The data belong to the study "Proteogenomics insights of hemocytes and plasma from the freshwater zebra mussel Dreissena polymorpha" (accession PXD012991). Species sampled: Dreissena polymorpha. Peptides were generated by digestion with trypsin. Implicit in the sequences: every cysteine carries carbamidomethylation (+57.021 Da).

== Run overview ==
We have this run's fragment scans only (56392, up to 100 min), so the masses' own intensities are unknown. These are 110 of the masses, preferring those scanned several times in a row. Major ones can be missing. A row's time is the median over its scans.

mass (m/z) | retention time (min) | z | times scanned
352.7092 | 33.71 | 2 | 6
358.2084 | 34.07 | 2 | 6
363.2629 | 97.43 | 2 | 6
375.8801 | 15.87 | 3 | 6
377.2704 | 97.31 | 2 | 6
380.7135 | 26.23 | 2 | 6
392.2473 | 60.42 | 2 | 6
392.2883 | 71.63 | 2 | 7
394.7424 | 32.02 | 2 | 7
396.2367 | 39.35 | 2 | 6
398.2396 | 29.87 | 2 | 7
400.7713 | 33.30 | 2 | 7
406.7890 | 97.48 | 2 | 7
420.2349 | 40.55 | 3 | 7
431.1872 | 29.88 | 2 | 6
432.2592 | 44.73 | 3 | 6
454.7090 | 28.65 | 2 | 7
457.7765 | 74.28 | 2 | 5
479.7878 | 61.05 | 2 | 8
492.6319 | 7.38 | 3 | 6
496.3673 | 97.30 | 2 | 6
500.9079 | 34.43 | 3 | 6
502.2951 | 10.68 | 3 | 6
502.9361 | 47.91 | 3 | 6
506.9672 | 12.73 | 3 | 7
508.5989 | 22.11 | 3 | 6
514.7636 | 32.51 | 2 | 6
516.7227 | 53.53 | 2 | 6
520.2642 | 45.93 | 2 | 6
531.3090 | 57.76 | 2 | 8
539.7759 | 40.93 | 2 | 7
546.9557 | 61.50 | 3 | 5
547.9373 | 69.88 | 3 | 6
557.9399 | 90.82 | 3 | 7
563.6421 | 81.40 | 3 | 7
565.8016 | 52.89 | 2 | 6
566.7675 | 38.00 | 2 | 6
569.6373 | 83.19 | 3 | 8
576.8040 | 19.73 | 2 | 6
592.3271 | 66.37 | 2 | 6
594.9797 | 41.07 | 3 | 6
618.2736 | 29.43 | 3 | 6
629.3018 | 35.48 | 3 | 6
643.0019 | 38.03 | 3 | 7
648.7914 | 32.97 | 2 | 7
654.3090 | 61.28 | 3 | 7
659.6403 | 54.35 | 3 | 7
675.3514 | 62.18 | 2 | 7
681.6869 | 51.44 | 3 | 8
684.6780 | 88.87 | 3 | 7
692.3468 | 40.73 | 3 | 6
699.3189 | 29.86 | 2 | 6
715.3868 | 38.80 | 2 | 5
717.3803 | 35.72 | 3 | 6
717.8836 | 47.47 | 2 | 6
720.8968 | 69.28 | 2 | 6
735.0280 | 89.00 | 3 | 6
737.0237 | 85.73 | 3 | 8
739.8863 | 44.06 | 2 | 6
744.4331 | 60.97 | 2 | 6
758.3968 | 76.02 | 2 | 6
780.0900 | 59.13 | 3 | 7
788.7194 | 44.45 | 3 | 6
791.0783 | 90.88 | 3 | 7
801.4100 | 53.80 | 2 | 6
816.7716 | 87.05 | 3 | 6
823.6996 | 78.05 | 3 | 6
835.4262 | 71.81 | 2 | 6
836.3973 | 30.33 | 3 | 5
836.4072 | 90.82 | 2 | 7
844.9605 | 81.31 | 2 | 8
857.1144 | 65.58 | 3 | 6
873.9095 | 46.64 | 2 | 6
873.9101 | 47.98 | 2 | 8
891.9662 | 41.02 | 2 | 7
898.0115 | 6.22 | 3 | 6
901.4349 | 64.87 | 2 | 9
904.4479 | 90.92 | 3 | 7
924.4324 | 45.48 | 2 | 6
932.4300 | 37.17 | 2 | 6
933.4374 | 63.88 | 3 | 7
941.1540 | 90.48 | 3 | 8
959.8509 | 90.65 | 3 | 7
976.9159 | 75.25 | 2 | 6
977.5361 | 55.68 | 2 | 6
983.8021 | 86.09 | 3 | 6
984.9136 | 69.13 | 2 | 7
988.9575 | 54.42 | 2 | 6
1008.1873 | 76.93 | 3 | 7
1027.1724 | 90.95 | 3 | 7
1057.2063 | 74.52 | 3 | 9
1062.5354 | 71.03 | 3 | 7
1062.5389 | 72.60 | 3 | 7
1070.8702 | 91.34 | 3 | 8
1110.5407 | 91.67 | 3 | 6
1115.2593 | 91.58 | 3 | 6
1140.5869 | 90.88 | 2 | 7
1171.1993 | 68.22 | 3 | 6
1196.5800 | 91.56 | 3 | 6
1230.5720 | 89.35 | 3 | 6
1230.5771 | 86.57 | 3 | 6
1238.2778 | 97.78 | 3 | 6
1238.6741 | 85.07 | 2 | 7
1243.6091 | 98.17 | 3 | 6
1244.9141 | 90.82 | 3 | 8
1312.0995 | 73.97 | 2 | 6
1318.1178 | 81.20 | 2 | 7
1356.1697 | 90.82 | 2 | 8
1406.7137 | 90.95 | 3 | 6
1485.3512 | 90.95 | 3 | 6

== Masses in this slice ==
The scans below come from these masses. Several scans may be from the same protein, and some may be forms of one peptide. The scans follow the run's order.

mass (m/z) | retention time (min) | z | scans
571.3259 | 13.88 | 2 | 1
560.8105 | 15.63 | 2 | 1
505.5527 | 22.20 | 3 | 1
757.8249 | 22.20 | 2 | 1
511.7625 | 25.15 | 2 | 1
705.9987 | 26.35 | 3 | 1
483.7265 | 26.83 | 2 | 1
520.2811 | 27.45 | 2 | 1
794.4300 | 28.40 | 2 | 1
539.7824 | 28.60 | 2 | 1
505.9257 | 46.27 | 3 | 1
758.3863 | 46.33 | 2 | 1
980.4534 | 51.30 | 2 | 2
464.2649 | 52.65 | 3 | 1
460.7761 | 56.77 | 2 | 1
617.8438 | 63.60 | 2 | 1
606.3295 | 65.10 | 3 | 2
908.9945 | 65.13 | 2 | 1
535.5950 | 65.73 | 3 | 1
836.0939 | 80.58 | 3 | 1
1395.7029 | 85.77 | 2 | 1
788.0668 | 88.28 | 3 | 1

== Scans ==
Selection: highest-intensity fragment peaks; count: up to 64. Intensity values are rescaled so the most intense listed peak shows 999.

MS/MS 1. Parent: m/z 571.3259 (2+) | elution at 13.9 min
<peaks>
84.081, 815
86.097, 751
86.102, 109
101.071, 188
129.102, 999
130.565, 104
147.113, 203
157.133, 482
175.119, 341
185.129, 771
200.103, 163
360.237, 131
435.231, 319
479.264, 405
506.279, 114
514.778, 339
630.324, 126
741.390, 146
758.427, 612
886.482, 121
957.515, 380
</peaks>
Fragment ions:
147.11: y1 +K
360.24: y3 +GR
758.43: y7
886.48: y8 +Q
957.52: y9 +A
479.26: y9++
514.78: y10++ +A
185.13: b2 +LA
129.10: y1-H2O
741.39: y7-NH3
435.23: y8-NH3++
506.28: y10-NH3++
157.13: a2
200.10: AQ internal
84.08: Imm-K-NH3
86.10: Imm-L/I
101.07: Imm-Q
Interpretation: LAAQNNGIGRK
Match confidence: 0.95
Could also be: none found
From: Uncharacterized protein (DPMN_117771, A0A9D4JPL9)

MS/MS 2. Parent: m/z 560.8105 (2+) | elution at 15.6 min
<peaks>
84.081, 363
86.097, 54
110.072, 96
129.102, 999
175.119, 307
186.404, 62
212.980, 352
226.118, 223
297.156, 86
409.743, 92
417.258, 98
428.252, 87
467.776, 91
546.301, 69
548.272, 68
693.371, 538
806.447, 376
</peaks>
Fragment ions:
175.12: y1 +R
417.26: y3 +NK
546.30: y4 +E
693.37: y5 +F
806.45: y6 +L
467.78: y7++ +K
428.25: b4
297.16: b3-H2O
84.08: Imm-K-NH3
86.10: Imm-L/I
Interpretation: ADKLFENKR
Match confidence: 0.99
Could also be: none found
From: Uncharacterized protein (DPMN_099610, A0A9D4LFY0)

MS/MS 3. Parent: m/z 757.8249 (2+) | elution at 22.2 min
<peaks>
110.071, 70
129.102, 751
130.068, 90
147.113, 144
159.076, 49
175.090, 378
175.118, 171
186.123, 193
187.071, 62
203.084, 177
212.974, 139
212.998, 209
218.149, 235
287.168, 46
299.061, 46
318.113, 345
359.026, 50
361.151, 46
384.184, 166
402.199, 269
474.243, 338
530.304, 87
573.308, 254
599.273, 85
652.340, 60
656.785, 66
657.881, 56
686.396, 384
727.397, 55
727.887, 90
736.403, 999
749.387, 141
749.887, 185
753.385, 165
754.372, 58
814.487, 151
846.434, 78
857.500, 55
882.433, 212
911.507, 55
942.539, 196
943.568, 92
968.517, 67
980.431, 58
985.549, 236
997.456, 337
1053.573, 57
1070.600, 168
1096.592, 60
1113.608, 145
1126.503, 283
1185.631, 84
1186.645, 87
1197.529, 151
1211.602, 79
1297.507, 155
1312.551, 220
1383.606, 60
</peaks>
Fragment ions:
147.11: y1 +K
218.15: y2 +A
652.34: y5 +YRD
753.39: y6 +T
882.43: y7 +E
997.46: y8 +D
1126.50: y9 +E
1197.53: y10 +A
599.27: y10++
1312.55: y11 +D
656.79: y11++
1383.61: y12 +A
203.08: b2 +MA
318.11: b3 +D
1297.51: b11
129.10: y1-H2O
980.43: y8-NH3
175.09: a2
Interpretation: MADAEDETYRDAK
Match confidence: 0.99
Could also be: none found
From: Uncharacterized protein (DPMN_099611, A0A9D4LFS3)

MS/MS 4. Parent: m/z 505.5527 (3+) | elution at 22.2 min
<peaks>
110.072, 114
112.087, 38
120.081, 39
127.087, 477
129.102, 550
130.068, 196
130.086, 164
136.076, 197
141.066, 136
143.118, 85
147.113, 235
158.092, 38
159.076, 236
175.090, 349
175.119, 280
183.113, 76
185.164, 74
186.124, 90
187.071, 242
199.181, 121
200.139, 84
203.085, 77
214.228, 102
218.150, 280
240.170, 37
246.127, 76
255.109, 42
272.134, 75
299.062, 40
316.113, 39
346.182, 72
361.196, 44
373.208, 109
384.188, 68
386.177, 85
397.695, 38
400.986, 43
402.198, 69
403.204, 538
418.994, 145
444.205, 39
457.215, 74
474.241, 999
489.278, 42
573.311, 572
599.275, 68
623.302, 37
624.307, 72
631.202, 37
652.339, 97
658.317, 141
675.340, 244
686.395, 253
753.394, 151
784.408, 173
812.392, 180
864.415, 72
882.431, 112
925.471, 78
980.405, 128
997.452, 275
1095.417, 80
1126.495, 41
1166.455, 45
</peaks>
The same neutral mass as scan 3, at another charge and at about the same time. The peaks in common include that scan's y1, y2, y5, y6, y7, y8, y9 and y10++.
Fragment ions:
147.11: y1 +K
218.15: y2 +A
489.28: y4 +RD
652.34: y5 +Y
753.39: y6 +T
882.43: y7 +E
997.45: y8 +D
1126.50: y9 +E
599.28: y10++ +A
203.09: b2 +MA
129.10: y1-H2O
130.09: y1-NH3
200.14: y2-H2O
864.42: y7-H2O
175.09: a2
316.11: DAE internal
112.09: Imm-R-NH3
136.08: Imm-Y
Interpretation: MADAEDETYRDAK
Match confidence: 0.99
Could also be: none found
From: Uncharacterized protein (DPMN_099611, A0A9D4LFS3)

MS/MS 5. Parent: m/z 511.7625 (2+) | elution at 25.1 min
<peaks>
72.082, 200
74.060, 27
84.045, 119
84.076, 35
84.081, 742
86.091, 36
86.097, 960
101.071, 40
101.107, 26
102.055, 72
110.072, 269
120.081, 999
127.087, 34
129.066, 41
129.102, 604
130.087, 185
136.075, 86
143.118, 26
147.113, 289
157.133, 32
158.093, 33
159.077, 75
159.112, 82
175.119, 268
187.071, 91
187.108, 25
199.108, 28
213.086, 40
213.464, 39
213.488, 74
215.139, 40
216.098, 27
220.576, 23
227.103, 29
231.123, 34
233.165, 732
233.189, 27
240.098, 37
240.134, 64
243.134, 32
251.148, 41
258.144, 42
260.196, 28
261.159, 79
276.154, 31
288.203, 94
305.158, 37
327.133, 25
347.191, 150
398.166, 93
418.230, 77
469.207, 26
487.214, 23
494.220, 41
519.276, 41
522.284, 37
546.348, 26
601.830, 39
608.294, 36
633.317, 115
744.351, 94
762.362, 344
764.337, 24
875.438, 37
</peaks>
Fragment ions:
147.11: y1 +K
276.15: y2 +E
347.19: y3 +A
418.23: y4 +A
519.28: y5 +T
633.32: y6 +N
762.36: y7 +E
875.44: y8 +I
261.16: b2 +FI
129.10: y1-H2O
130.09: y1-NH3
258.14: y2-H2O
744.35: y7-H2O
487.21: b4-NH3
233.17: a2
215.14: IE-CO internal
216.10: NT internal
243.13: IE internal
74.06: Imm-T
84.05: Imm-E-H2O
84.08: Imm-K-NH3
86.10: Imm-L/I
101.11: Imm-K
102.06: Imm-E
120.08: Imm-F
Interpretation: FIENTAAEK
Match confidence: 0.99
Could also be: none found
From: N-acyl-aliphatic-L-amino acid amidohydrolase (DPMN_118099, A0A9D4GJG0)

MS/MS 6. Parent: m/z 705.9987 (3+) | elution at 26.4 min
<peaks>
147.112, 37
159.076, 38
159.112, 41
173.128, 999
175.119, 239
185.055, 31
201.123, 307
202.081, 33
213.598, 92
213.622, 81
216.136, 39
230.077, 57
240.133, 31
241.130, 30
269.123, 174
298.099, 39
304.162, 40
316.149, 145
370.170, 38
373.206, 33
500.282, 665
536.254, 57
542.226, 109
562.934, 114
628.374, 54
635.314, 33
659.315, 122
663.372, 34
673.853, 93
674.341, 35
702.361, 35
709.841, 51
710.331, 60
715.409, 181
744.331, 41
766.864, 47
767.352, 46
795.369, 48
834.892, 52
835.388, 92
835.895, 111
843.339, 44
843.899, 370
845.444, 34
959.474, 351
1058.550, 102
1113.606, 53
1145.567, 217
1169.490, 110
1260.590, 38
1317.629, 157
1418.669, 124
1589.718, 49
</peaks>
Fragment ions:
175.12: y1 +R
304.16: y2 +E
500.28: y4 +PV
628.37: y5 +K
715.41: y6 +S
959.47: y8 +DE
1058.55: y9 +V
1145.57: y10 +S
1260.59: y11 +D
1317.63: y12 +G
659.32: y12++
1418.67: y13 +T
709.84: y13++
766.86: y14++ +N
1589.72: y15 +G
795.37: y15++
843.90: y16++ +P
201.12: b2 +TV
316.15: b3 +D
834.89: y16-H2O++
835.39: y16-NH3++
173.13: a2
159.08: TG internal
202.08: DN-CO internal
216.14: SK internal
230.08: DN internal
269.12: NPG internal
370.17: PGNT internal
835.90: y16-NH3++ isotope
Interpretation: TVDNPGNTGDSVDESKPVER
Match confidence: 0.99
Could also be: none found
From: SAM domain-containing protein (DPMN_014139, A0A9D4S2F3)

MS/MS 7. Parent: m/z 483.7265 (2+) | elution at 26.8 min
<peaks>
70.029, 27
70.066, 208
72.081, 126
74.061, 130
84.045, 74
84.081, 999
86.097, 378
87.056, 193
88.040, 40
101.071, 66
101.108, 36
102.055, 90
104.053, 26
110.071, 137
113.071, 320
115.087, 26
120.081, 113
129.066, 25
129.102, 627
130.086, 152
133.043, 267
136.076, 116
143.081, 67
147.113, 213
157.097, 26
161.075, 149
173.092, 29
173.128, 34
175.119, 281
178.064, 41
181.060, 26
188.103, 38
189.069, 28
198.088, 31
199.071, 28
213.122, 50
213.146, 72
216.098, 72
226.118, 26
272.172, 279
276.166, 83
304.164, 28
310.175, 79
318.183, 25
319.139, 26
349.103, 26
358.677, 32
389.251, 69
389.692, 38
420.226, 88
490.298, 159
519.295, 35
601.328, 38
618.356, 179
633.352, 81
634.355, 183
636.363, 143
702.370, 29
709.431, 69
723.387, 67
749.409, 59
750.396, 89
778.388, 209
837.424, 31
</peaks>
Fragment ions:
175.12: y1 +R
276.17: y2 +T
389.25: y3 +L
490.30: y4 +T
618.36: y5 +Q
778.39: y6 +C
189.07: b2 +GM
349.10: b3 +C
601.33: y5-NH3
161.08: a2
74.06: Imm-T
84.05: Imm-Q-NH3
86.10: Imm-L/I
101.07: Imm-Q
104.05: Imm-M
133.04: Imm-C(cam)
Interpretation: GMCQTLTR
Match confidence: 0.99
Could also be: none found
From: N-acyl-aliphatic-L-amino acid amidohydrolase (DPMN_118099, A0A9D4GJG0)

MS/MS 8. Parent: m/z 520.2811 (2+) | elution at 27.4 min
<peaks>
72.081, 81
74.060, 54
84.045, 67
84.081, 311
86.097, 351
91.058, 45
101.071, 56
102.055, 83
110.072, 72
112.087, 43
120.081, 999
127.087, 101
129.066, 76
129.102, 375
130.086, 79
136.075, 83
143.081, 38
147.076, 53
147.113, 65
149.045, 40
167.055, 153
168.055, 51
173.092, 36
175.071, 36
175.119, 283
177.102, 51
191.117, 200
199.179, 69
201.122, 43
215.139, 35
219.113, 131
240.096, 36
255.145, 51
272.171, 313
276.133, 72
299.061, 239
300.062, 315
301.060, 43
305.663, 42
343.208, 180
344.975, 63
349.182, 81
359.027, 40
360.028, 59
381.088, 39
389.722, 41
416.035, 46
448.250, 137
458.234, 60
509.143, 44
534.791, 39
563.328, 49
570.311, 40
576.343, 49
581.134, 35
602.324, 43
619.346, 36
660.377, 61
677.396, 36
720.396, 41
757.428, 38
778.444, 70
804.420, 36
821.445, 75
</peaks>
Fragment ions:
175.12: y1 +R
349.18: y3 +SS
448.25: y4 +V
619.35: y5 +K[Carbamyl]
720.40: y6 +T
821.45: y7 +T
219.11: b2 +FA
602.32: y5-NH3
804.42: y7-NH3
191.12: a2
72.08: Imm-V
74.06: Imm-T
112.09: Imm-R-NH3
120.08: Imm-F
Interpretation: FATTK[Carbamyl]VSSR
Match confidence: 0.85
Could also be: none found
From: Uncharacterized protein (DPMN_117771, A0A9D4JPL9)

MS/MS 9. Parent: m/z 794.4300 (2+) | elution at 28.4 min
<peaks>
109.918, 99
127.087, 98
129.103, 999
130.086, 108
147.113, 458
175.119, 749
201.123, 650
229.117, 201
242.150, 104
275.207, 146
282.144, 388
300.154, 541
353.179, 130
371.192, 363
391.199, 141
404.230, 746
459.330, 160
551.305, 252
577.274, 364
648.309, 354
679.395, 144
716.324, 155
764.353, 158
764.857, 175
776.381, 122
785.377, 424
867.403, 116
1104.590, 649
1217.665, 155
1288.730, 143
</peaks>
Fragment ions:
147.11: y1 +K
275.21: y2 +K
459.33: y4 +AL
1104.59: y10
1217.67: y11 +I
1288.73: y12 +A
229.12: b2 +EV
300.15: b3 +A
371.19: b4 +A
129.10: y1-H2O
130.09: y1-NH3
282.14: b3-H2O
353.18: b4-H2O
201.12: a2
242.15: VAA internal
Interpretation: EVAAIDAEKSDALKK
Match confidence: 0.99
Could also be: none found
From: Uncharacterized protein (DPMN_117771, A0A9D4JPL9)

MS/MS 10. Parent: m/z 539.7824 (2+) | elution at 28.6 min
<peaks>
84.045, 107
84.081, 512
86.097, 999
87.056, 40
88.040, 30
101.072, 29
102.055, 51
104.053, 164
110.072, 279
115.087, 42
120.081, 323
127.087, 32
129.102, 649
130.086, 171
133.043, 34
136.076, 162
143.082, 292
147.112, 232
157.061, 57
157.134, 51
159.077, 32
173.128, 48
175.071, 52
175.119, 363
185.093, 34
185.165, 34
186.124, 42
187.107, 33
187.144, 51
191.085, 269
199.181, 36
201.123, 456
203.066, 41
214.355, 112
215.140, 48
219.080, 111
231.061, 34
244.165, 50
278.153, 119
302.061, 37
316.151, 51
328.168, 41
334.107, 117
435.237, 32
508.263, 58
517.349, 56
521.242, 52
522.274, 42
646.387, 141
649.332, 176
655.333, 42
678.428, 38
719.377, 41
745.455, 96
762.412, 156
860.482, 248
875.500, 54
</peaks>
Fragment ions:
175.12: y1 +R
517.35: y4 +ITK
646.39: y5 +E
745.46: y6 +V
860.48: y7 +D
219.08: b2 +SM
334.11: b3 +D
191.09: a2
84.05: Imm-E-H2O
84.08: Imm-K-NH3
86.10: Imm-L/I
88.04: Imm-D
102.06: Imm-E
104.05: Imm-M
Interpretation: SMDVEITKR
Match confidence: 0.80
Could also be: none found
From: SAM domain-containing protein (DPMN_014139, A0A9D4S2F3), if the peptide is right

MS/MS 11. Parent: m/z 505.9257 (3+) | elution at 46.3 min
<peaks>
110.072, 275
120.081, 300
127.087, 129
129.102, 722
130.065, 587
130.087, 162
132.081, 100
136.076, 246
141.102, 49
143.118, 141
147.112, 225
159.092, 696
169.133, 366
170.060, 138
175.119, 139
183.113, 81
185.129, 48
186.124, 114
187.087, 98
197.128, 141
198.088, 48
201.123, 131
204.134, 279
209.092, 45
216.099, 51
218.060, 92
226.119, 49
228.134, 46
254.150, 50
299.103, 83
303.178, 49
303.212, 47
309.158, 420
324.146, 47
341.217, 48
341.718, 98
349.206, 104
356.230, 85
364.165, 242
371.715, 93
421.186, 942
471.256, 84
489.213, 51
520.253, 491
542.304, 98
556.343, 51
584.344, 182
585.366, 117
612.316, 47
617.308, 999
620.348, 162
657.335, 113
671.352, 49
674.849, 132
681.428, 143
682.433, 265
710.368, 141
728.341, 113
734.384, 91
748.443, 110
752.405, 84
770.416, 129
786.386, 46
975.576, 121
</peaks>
Fragment ions:
147.11: y1 +K
204.13: y2 +G
364.17: y3 +C
421.19: y4 +G
520.25: y5 +V
617.31: y6 +P
309.16: y6++
471.26: b5
584.34: b6 +L
770.42: b7 +W
129.10: y1-H2O
130.09: y1-NH3
186.12: y2-H2O
728.34: y7-H2O
752.41: b7-H2O
201.12: a2
556.34: a6
169.13: PV-CO internal
197.13: PV internal
218.06: GC internal
228.13: GGL internal
254.15: PVG internal
356.23: KGGL internal
159.09: Imm-W
Interpretation: LDKGGLWEPVGCGK
Match confidence: 0.99
Could also be: none found
From: C-type lectin domain-containing protein (DPMN_159138, A0A9D4IMM0)

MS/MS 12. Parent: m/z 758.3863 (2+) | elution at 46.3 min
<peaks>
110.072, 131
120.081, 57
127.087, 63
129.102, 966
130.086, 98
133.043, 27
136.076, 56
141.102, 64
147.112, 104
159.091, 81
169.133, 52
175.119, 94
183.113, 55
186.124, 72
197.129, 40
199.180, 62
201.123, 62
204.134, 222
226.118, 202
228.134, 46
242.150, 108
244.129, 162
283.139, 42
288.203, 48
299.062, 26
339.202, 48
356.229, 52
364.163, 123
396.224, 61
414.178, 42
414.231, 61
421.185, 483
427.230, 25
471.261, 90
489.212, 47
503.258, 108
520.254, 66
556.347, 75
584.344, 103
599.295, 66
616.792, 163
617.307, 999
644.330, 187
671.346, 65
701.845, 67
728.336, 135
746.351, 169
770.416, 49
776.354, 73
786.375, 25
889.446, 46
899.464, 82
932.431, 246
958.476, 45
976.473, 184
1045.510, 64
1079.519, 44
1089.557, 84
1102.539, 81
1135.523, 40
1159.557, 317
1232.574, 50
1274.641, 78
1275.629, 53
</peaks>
Same neutral mass as scan 11, in a different charge state and at about the same time. Shared peaks include scan 11's b6, b7, y1, y2, y3, y4, y5 and y6.
Fragment ions:
147.11: y1 +K
204.13: y2 +G
364.16: y3 +C
421.19: y4 +G
520.25: y5 +V
617.31: y6 +P
746.35: y7 +E
932.43: y8 +W
1045.51: y9 +L
1102.54: y10 +G
1159.56: y11 +G
644.33: y12++ +K
701.85: y13++ +D
414.23: b4
471.26: b5 +G
584.34: b6 +L
770.42: b7 +W
899.46: b8 +E
129.10: y1-H2O
130.09: y1-NH3
186.12: y2-H2O
728.34: y7-H2O
339.20: b3-H2O
396.22: b4-H2O
201.12: a2
556.35: a6
169.13: PV-CO internal
197.13: PV internal
228.13: GGL internal
244.13: DK internal
356.23: KGGL internal
414.18: PVGC internal
133.04: Imm-C(cam)
159.09: Imm-W
Interpretation: LDKGGLWEPVGCGK
Match confidence: 0.99
Could also be: none found
From: C-type lectin domain-containing protein (DPMN_159138, A0A9D4IMM0)

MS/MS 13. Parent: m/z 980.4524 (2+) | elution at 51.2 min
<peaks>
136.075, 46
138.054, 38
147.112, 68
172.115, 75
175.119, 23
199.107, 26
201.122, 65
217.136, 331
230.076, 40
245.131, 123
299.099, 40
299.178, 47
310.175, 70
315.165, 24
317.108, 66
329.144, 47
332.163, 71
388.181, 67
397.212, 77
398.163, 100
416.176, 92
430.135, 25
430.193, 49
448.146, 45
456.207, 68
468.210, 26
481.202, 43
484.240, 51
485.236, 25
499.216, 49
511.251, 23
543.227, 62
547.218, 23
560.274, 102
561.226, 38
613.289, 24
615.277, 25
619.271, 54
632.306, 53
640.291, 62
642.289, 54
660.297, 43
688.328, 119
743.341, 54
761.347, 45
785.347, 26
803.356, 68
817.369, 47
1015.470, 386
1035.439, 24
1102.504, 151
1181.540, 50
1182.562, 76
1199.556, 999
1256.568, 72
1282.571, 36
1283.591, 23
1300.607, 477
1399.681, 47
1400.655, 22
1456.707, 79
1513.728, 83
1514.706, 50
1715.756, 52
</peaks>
Fragment ions: none made
Interpretation: not identified

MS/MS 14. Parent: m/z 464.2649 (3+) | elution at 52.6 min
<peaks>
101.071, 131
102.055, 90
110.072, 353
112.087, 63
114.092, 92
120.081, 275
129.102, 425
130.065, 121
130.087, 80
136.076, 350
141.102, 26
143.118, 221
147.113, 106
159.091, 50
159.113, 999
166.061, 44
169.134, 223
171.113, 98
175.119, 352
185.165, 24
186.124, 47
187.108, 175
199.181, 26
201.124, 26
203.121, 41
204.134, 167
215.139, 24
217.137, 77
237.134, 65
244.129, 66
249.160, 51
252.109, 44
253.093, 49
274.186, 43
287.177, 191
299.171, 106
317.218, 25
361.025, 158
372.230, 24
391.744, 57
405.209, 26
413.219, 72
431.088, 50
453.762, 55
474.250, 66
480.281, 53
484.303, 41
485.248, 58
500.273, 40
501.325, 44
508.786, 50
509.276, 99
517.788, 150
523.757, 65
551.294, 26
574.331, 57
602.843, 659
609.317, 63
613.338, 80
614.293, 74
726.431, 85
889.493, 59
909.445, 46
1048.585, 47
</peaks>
Fragment ions:
175.12: y1 +R
501.33: y4 +AVR
372.23: y6++ +LE
453.76: y7++ +Y
517.79: y8++ +Q
574.33: y9++ +I
602.84: y10++ +G
187.11: b2 +SV
244.13: b3 +G
484.30: y4-NH3
613.34: y5-NH3
726.43: y6-NH3
889.49: y7-NH3
508.79: y8-H2O++
509.28: y8-NH3++
159.11: a2
143.12: GI-CO internal
171.11: GI internal
299.17: GIQ internal
101.07: Imm-Q
102.06: Imm-E
112.09: Imm-R-NH3
136.08: Imm-Y
Interpretation: SVGIQYLEAVRR
Match confidence: 0.99
Could also be: none found
From: N-acyl-aliphatic-L-amino acid amidohydrolase (DPMN_118099, A0A9D4GJG0)

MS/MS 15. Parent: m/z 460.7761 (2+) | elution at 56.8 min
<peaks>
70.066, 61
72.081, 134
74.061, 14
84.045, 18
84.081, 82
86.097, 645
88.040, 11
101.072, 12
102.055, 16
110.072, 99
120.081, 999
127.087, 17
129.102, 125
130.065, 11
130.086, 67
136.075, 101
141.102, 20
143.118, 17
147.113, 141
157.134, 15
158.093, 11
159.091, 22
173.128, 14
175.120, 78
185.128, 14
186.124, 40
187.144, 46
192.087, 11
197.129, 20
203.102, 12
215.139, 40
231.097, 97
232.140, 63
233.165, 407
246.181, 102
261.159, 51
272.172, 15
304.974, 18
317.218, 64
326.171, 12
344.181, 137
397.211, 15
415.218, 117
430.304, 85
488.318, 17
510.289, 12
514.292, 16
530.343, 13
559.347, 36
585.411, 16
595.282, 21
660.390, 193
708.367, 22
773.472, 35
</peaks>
Fragment ions:
147.11: y1 +K
246.18: y2 +V
317.22: y3 +A
430.30: y4 +L
559.35: y5 +E
660.39: y6 +T
773.47: y7 +L
261.16: b2 +FL
129.10: y1-H2O
130.09: y1-NH3
233.17: a2
157.13: LA-CO internal
185.13: LA internal
187.14: LT-CO internal
197.13: LT-H2O internal
203.10: TE-CO internal
215.14: LT internal
231.10: TE internal
326.17: LTE-H2O internal
344.18: LTE internal
415.22: TELA internal
72.08: Imm-V
74.06: Imm-T
84.05: Imm-E-H2O
84.08: Imm-K-NH3
86.10: Imm-L/I
102.06: Imm-E
120.08: Imm-F
Interpretation: FLTELAVK
Match confidence: 0.99
Could also be: none found
From: Peptidase M3A/M3B catalytic domain-containing protein (DPMN_137529, A0A9D4G236)

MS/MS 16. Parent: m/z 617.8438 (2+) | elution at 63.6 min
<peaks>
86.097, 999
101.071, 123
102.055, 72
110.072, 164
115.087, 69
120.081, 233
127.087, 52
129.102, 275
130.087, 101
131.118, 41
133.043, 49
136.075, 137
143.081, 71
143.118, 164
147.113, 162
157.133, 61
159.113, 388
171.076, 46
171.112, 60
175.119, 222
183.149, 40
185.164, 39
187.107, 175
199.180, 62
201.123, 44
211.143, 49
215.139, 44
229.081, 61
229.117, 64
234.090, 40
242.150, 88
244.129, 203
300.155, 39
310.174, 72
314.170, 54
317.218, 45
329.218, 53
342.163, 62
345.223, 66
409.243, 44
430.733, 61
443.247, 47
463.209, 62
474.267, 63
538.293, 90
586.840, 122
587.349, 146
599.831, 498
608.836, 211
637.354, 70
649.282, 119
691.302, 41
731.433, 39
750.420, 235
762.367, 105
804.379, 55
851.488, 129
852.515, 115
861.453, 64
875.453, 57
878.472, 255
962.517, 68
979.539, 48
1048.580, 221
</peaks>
Relative to scan 14, this peptide measures about 156.10 Da lighter. Recurring here: scan 14's b2, b3 and y1. Moved by the same mass: that scan's y4 to 345.22 (y3 here).
Fragment ions:
175.12: y1 +R
345.22: y3 +AV
474.27: y4 +E
587.35: y5 +L
750.42: y6 +Y
878.47: y7 +Q
1048.58: y9 +GI
187.11: b2 +SV
244.13: b3 +G
861.45: y7-NH3
430.73: y7-H2O++
159.11: a2
608.84: precursor-H2O++
143.12: GI-CO internal
171.11: GI internal
242.15: IQ internal
300.16: EAV internal
314.17: LEA internal
86.10: Imm-L/I
101.07: Imm-Q
102.06: Imm-E
136.08: Imm-Y
Interpretation: SVGIQYLEAVR
Match confidence: 0.99
Could also be: none found
From: N-acyl-aliphatic-L-amino acid amidohydrolase (DPMN_118099, A0A9D4GJG0)

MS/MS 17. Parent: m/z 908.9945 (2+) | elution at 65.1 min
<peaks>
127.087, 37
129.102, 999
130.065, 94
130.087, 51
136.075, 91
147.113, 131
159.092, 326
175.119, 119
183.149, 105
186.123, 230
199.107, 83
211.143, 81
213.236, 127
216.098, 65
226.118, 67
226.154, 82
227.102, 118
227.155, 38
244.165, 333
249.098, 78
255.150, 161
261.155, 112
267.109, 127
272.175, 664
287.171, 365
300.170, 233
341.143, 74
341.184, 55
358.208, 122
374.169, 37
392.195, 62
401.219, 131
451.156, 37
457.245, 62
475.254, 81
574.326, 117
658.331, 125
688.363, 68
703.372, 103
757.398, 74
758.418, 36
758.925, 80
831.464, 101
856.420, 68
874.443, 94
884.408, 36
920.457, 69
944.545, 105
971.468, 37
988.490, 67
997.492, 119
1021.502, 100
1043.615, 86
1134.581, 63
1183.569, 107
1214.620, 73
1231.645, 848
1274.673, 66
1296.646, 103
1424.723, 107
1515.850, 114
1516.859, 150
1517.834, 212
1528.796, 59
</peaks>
Fragment ions:
147.11: y1 +K
244.17: y2 +P
358.21: y3 +N
658.33: y5 +NW
757.40: y6 +V
920.46: y7 +Y
1021.50: y8 +T
1231.65: y10 +PL
300.17: b2 +WI
401.22: b3 +T
129.10: y1-H2O
130.09: y1-NH3
226.15: y2-H2O
341.18: y3-NH3
1214.62: y10-NH3
272.18: a2
183.15: PL-CO internal
186.12: GK internal
211.14: PL internal
287.17: TGK internal
475.25: PLTY internal
574.33: PLTYV internal
688.36: PLTYVN internal
136.08: Imm-Y
159.09: Imm-W
Interpretation: WITGKPLTYVNWNPK
Match confidence: 0.99
Could also be: none found
From: C-type lectin domain-containing protein (DPMN_159138, A0A9D4IMM0)

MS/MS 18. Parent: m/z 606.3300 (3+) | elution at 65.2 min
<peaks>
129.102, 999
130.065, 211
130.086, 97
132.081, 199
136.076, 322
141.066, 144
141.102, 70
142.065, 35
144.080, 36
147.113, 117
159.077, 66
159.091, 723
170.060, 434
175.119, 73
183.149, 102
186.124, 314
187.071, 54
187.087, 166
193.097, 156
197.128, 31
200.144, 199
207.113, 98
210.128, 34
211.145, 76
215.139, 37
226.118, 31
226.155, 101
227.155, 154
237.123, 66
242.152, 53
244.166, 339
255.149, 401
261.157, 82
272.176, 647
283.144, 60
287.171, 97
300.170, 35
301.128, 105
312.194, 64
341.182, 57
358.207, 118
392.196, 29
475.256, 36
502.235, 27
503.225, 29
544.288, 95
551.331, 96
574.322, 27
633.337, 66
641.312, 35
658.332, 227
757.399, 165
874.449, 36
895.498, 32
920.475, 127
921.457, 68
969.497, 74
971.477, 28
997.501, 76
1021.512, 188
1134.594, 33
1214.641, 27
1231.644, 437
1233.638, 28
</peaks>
Same neutral mass as scan 17, in a different charge state and at about the same time. Recurring here: that scan's b2, y1, y2, y3, y5, y6, y8 and y10.
Fragment ions:
147.11: y1 +K
244.17: y2 +P
358.21: y3 +N
544.29: y4 +W
658.33: y5 +N
757.40: y6 +V
1021.51: y8 +TY
1134.59: y9 +L
1231.64: y10 +P
300.17: b2 +WI
129.10: y1-H2O
130.09: y1-NH3
226.16: y2-H2O
341.18: y3-NH3
641.31: y5-NH3
272.18: a2
141.07: TG-H2O internal
159.08: TG internal
183.15: PL-CO internal
186.12: GK internal
197.13: IT-H2O internal
211.15: PL internal
215.14: IT internal
287.17: TGK internal
301.13: NW internal
312.19: PLT internal
475.26: PLTY internal
574.32: PLTYV internal
136.08: Imm-Y
159.09: Imm-W
Interpretation: WITGKPLTYVNWNPK
Match confidence: 0.99
Could also be: none found
From: C-type lectin domain-containing protein (DPMN_159138, A0A9D4IMM0)

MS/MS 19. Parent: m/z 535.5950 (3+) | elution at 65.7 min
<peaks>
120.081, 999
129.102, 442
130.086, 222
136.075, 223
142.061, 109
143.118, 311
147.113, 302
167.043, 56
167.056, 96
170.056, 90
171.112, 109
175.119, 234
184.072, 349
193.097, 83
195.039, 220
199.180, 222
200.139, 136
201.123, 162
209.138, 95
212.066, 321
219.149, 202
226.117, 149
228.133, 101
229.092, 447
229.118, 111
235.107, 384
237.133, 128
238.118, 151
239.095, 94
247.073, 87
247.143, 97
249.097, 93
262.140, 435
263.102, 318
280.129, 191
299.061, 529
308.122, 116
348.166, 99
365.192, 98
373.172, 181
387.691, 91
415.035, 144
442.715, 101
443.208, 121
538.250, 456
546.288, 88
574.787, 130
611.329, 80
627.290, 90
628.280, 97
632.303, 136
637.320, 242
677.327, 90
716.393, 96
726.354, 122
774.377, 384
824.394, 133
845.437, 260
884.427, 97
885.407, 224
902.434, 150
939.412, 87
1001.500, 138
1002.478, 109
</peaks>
Fragment ions:
147.11: y1 +K
262.14: y2 +D
538.25: y4 +FE
637.32: y5 +V
774.38: y6 +H
387.69: y6++
902.43: y7 +Q
1001.50: y8 +V
574.79: y9++ +F
632.30: y10++ +D
229.09: b2 +NN
129.10: y1-H2O
130.09: y1-NH3
373.17: y3-H2O
884.43: y7-H2O
885.41: y7-NH3
442.72: y7-H2O++
443.21: y7-NH3++
212.07: b2-NH3
200.14: NI-CO internal
201.12: ID-CO internal
209.14: HV-CO internal
219.15: FV-CO internal
228.13: NI internal
229.12: ID internal
235.11: DF-CO internal
237.13: HV internal
247.14: FV internal
263.10: DF internal
365.19: VQH internal
120.08: Imm-F
Interpretation: NNIDFVQHVFEDK
Match confidence: 0.99
Could also be: none found
From: Peptidase M3A/M3B catalytic domain-containing protein (DPMN_137529, A0A9D4G236)

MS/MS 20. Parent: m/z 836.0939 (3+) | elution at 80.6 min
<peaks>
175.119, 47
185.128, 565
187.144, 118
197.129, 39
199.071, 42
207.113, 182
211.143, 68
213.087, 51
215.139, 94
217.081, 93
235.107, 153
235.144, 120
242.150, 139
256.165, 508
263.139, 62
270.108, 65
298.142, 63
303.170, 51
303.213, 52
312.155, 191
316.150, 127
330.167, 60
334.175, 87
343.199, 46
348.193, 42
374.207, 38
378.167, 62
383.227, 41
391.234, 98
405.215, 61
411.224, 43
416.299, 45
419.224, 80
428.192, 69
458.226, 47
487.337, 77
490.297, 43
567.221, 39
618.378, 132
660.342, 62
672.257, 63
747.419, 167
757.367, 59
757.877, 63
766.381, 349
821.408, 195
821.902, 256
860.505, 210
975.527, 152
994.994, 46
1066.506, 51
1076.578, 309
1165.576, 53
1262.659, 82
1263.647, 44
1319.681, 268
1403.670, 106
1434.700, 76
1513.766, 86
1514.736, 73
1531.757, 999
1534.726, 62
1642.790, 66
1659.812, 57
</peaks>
Fragment ions:
303.21: y2 +RK
416.30: y3 +L
487.34: y4 +A
618.38: y5 +M
747.42: y6 +E
374.21: y6++
860.51: y7 +I
1076.58: y9 +TD
1262.66: y10 +W
1319.68: y11 +G
660.34: y11++
1434.70: y12 +D
766.38: y13++ +P
1659.81: y14 +Q
994.99: y17++ +DTL
185.13: b2 +AL
256.17: b3 +A
419.22: b4 +Y
975.53: b9
1531.76: b14
1513.77: y13-H2O
757.37: y13-H2O++
757.88: y13-NH3++
1642.79: y14-NH3
821.41: y14-H2O++
821.90: y14-NH3++
1514.74: b14-NH3
391.23: a4
187.14: TL-CO internal
197.13: TL-H2O internal
199.07: DT-H2O internal
207.11: AY-CO internal
213.09: PD internal
215.14: TL internal
217.08: DT internal
235.11: AY internal
235.14: YV-CO internal
242.15: LQ internal
263.14: YV internal
270.11: PDG internal
298.14: VDT-H2O internal
312.16: DTL-H2O internal
316.15: VDT internal
330.17: DTL internal
334.18: AYV internal
343.20: TLQ internal
348.19: LAY internal
378.17: YVD internal
458.23: DTLQ internal
Interpretation: ALAYVDTLQPDGWTDIEMALRK
Match confidence: 0.99
Could also be: none found
From: Uncharacterized protein (DPMN_117771, A0A9D4JPL9)

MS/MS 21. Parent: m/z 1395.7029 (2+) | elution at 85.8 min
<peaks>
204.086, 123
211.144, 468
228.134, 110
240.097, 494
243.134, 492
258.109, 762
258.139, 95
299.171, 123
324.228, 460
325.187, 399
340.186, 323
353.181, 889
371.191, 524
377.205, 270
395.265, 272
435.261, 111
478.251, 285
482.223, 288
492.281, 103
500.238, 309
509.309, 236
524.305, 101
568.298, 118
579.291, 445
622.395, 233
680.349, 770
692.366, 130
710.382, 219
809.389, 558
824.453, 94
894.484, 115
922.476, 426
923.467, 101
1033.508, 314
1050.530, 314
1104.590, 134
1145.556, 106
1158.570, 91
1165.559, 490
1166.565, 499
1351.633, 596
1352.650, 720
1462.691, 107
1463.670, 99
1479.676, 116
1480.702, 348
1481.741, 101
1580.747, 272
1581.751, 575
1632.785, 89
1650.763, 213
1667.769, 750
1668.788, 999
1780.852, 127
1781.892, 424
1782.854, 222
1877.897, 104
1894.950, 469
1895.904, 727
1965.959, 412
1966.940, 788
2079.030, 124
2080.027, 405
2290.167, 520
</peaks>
Fragment ions:
377.21: y3 +TEK
478.25: y4 +T
579.29: y5 +T
680.35: y6 +T
809.39: y7 +E
922.48: y8 +L
1050.53: y9 +Q
1165.56: y10 +D
1351.63: y11 +W
1479.68: y12 +Q
1580.75: y13 +T
1667.77: y14 +S
1780.85: y15 +L
1895.90: y16 +N[Deamidated]
1966.94: y17 +A
2080.03: y18 +L
2290.17: y20 +PI
1145.56: y20++
258.11: b2 +EQ
371.19: b3 +L
500.24: b4 +E
710.38: b6 +PI
894.48: b8 +LA
1033.51: y9-NH3
1462.69: y12-NH3
1650.76: y14-NH3
1877.90: y16-H2O
240.10: b2-H2O
353.18: b3-H2O
482.22: b4-H2O
692.37: b6-H2O
1104.59: b10-H2O
211.14: PI internal
243.13: LE internal
324.23: PIL internal
340.19: LEP internal
395.27: PILA internal
1166.57: y10 isotope
1581.75: y13 isotope
Interpretation: EQLEPILAN[Deamidated]LSTQWDQLETTTTEK isolated at M+1
Match confidence: 0.60
Could also be: EQLEPILANLSTQWDQLETTTTEK isolated at M+2, probability 0.30
From: Uncharacterized protein (DPMN_099610, A0A9D4LFY0)

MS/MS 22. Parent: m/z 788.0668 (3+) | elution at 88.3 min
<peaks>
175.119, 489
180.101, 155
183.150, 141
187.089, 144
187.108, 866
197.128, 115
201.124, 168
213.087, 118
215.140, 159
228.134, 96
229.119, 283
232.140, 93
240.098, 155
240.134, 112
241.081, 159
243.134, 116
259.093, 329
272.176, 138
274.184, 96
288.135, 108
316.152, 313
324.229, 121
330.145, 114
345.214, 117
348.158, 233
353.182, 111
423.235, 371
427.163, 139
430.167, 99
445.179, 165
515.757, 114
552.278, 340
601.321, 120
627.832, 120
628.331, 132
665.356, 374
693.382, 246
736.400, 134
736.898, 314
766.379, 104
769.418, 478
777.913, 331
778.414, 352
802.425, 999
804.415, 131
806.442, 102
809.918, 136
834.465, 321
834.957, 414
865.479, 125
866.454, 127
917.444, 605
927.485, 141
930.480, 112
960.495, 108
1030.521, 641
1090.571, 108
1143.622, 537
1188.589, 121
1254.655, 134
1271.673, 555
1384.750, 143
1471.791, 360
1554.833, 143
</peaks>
Fragment ions:
175.12: y1 +R
423.24: y3 +TF
552.28: y4 +E
665.36: y5 +L
802.43: y6 +H
917.44: y7 +D
1030.52: y8 +L
1143.62: y9 +L
1271.67: y10 +Q
1384.75: y11 +L
1471.79: y12 +S
736.40: y12++
809.92: y13++ +M[Oxidation]
866.45: y14++ +L
187.11: b2 +SV
316.15: b3 +E
1254.66: y10-NH3
627.83: y10-NH3++
1554.83: y13-CH4SO
777.91: y13-CH4SO++
834.47: y14-CH4SO++
201.12: SL internal
215.14: LE-CO internal
229.12: VE internal
241.08: EE-H2O internal
243.13: LE internal
259.09: EE internal
330.15: LM[Oxidation]S-H2O internal
348.16: LM[Oxidation]S internal
628.33: y10-NH3++ isotope
778.41: y13-CH4SO++ isotope
Interpretation: SVEEWLM[Oxidation]SLQLLDHLETFR
Match confidence: 0.99
Could also be: none found
From: SAM domain-containing protein (DPMN_014139, A0A9D4S2F3)

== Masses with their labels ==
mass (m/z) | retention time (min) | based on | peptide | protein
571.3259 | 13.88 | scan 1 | LAAQNNGIGRK | Uncharacterized protein (A0A9D4JPL9)
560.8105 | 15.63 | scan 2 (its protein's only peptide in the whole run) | ADKLFENKR | Uncharacterized protein (A0A9D4LFY0) (rests on one peptide)
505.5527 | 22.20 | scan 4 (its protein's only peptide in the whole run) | MADAEDETYRDAK | Uncharacterized protein (A0A9D4LFS3) (rests on one peptide)
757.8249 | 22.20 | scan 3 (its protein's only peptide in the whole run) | MADAEDETYRDAK | Uncharacterized protein (A0A9D4LFS3) (rests on one peptide)
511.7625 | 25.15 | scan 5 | FIENTAAEK | N-acyl-aliphatic-L-amino acid amidohydrolase (A0A9D4GJG0)
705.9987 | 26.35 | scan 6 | TVDNPGNTGDSVDESKPVER | SAM domain-containing protein (A0A9D4S2F3)
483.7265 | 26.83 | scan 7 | GMCQTLTR | N-acyl-aliphatic-L-amino acid amidohydrolase (A0A9D4GJG0)
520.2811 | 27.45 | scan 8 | FATTK[Carbamyl]VSSR | Uncharacterized protein (A0A9D4JPL9)
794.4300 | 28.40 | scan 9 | EVAAIDAEKSDALKK | Uncharacterized protein (A0A9D4JPL9)
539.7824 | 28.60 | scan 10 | SMDVEITKR (uncertain) | SAM domain-containing protein (A0A9D4S2F3), if the peptide is right
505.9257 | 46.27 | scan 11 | LDKGGLWEPVGCGK | C-type lectin domain-containing protein (A0A9D4IMM0)
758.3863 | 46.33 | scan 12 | LDKGGLWEPVGCGK | C-type lectin domain-containing protein (A0A9D4IMM0)
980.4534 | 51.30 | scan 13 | unassigned | -
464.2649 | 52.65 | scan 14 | SVGIQYLEAVRR | N-acyl-aliphatic-L-amino acid amidohydrolase (A0A9D4GJG0)
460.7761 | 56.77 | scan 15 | FLTELAVK | Peptidase M3A/M3B catalytic domain-containing protein (A0A9D4G236)
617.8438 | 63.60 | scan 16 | SVGIQYLEAVR | N-acyl-aliphatic-L-amino acid amidohydrolase (A0A9D4GJG0)
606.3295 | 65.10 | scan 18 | WITGKPLTYVNWNPK | C-type lectin domain-containing protein (A0A9D4IMM0)
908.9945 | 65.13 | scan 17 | WITGKPLTYVNWNPK | C-type lectin domain-containing protein (A0A9D4IMM0)
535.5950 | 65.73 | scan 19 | NNIDFVQHVFEDK | Peptidase M3A/M3B catalytic domain-containing protein (A0A9D4G236)
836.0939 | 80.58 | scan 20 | ALAYVDTLQPDGWTDIEMALRK | Uncharacterized protein (A0A9D4JPL9)
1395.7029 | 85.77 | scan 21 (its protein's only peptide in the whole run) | EQLEPILAN[Deamidated]LSTQWDQLETTTTEK isolated at M+1 (uncertain) | Uncharacterized protein (A0A9D4LFY0) (rests on one peptide)
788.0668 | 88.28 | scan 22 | SVEEWLM[Oxidation]SLQLLDHLETFR | SAM domain-containing protein (A0A9D4S2F3)

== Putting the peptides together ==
- Scans 1, 8, 9 and 20: 4 peptides of Uncharacterized protein (DPMN_117771, A0A9D4JPL9). These scans cover residues 44-52, 337-358, 427-437 and 564-578 of its 884 residues.
- Scans 2 and 21: 2 peptides of Uncharacterized protein (DPMN_099610, A0A9D4LFY0). These scans cover residues 9-41 of its 112 residues.
- Scans 5, 7, 14 and 16: 4 peptides of N-acyl-aliphatic-L-amino acid amidohydrolase (DPMN_118099, A0A9D4GJG0). These scans cover residues 109-120, 203-211 and 302-309 of its 394 residues.
- Scans 6 and 22: 2 peptides of SAM domain-containing protein (DPMN_014139, A0A9D4S2F3). These scans cover residues 112-131 and 411-429 of its 616 residues. Scan 10 may belong here too.
- Scans 11, 12, 17 and 18: 2 peptides of C-type lectin domain-containing protein (DPMN_159138, A0A9D4IMM0). These scans cover residues 107-121 and 133-146 of its 187 residues.
- Scans 15 and 19: 2 peptides of Peptidase M3A/M3B catalytic domain-containing protein (DPMN_137529, A0A9D4G236). These scans cover residues 65-77 and 278-285 of its 667 residues.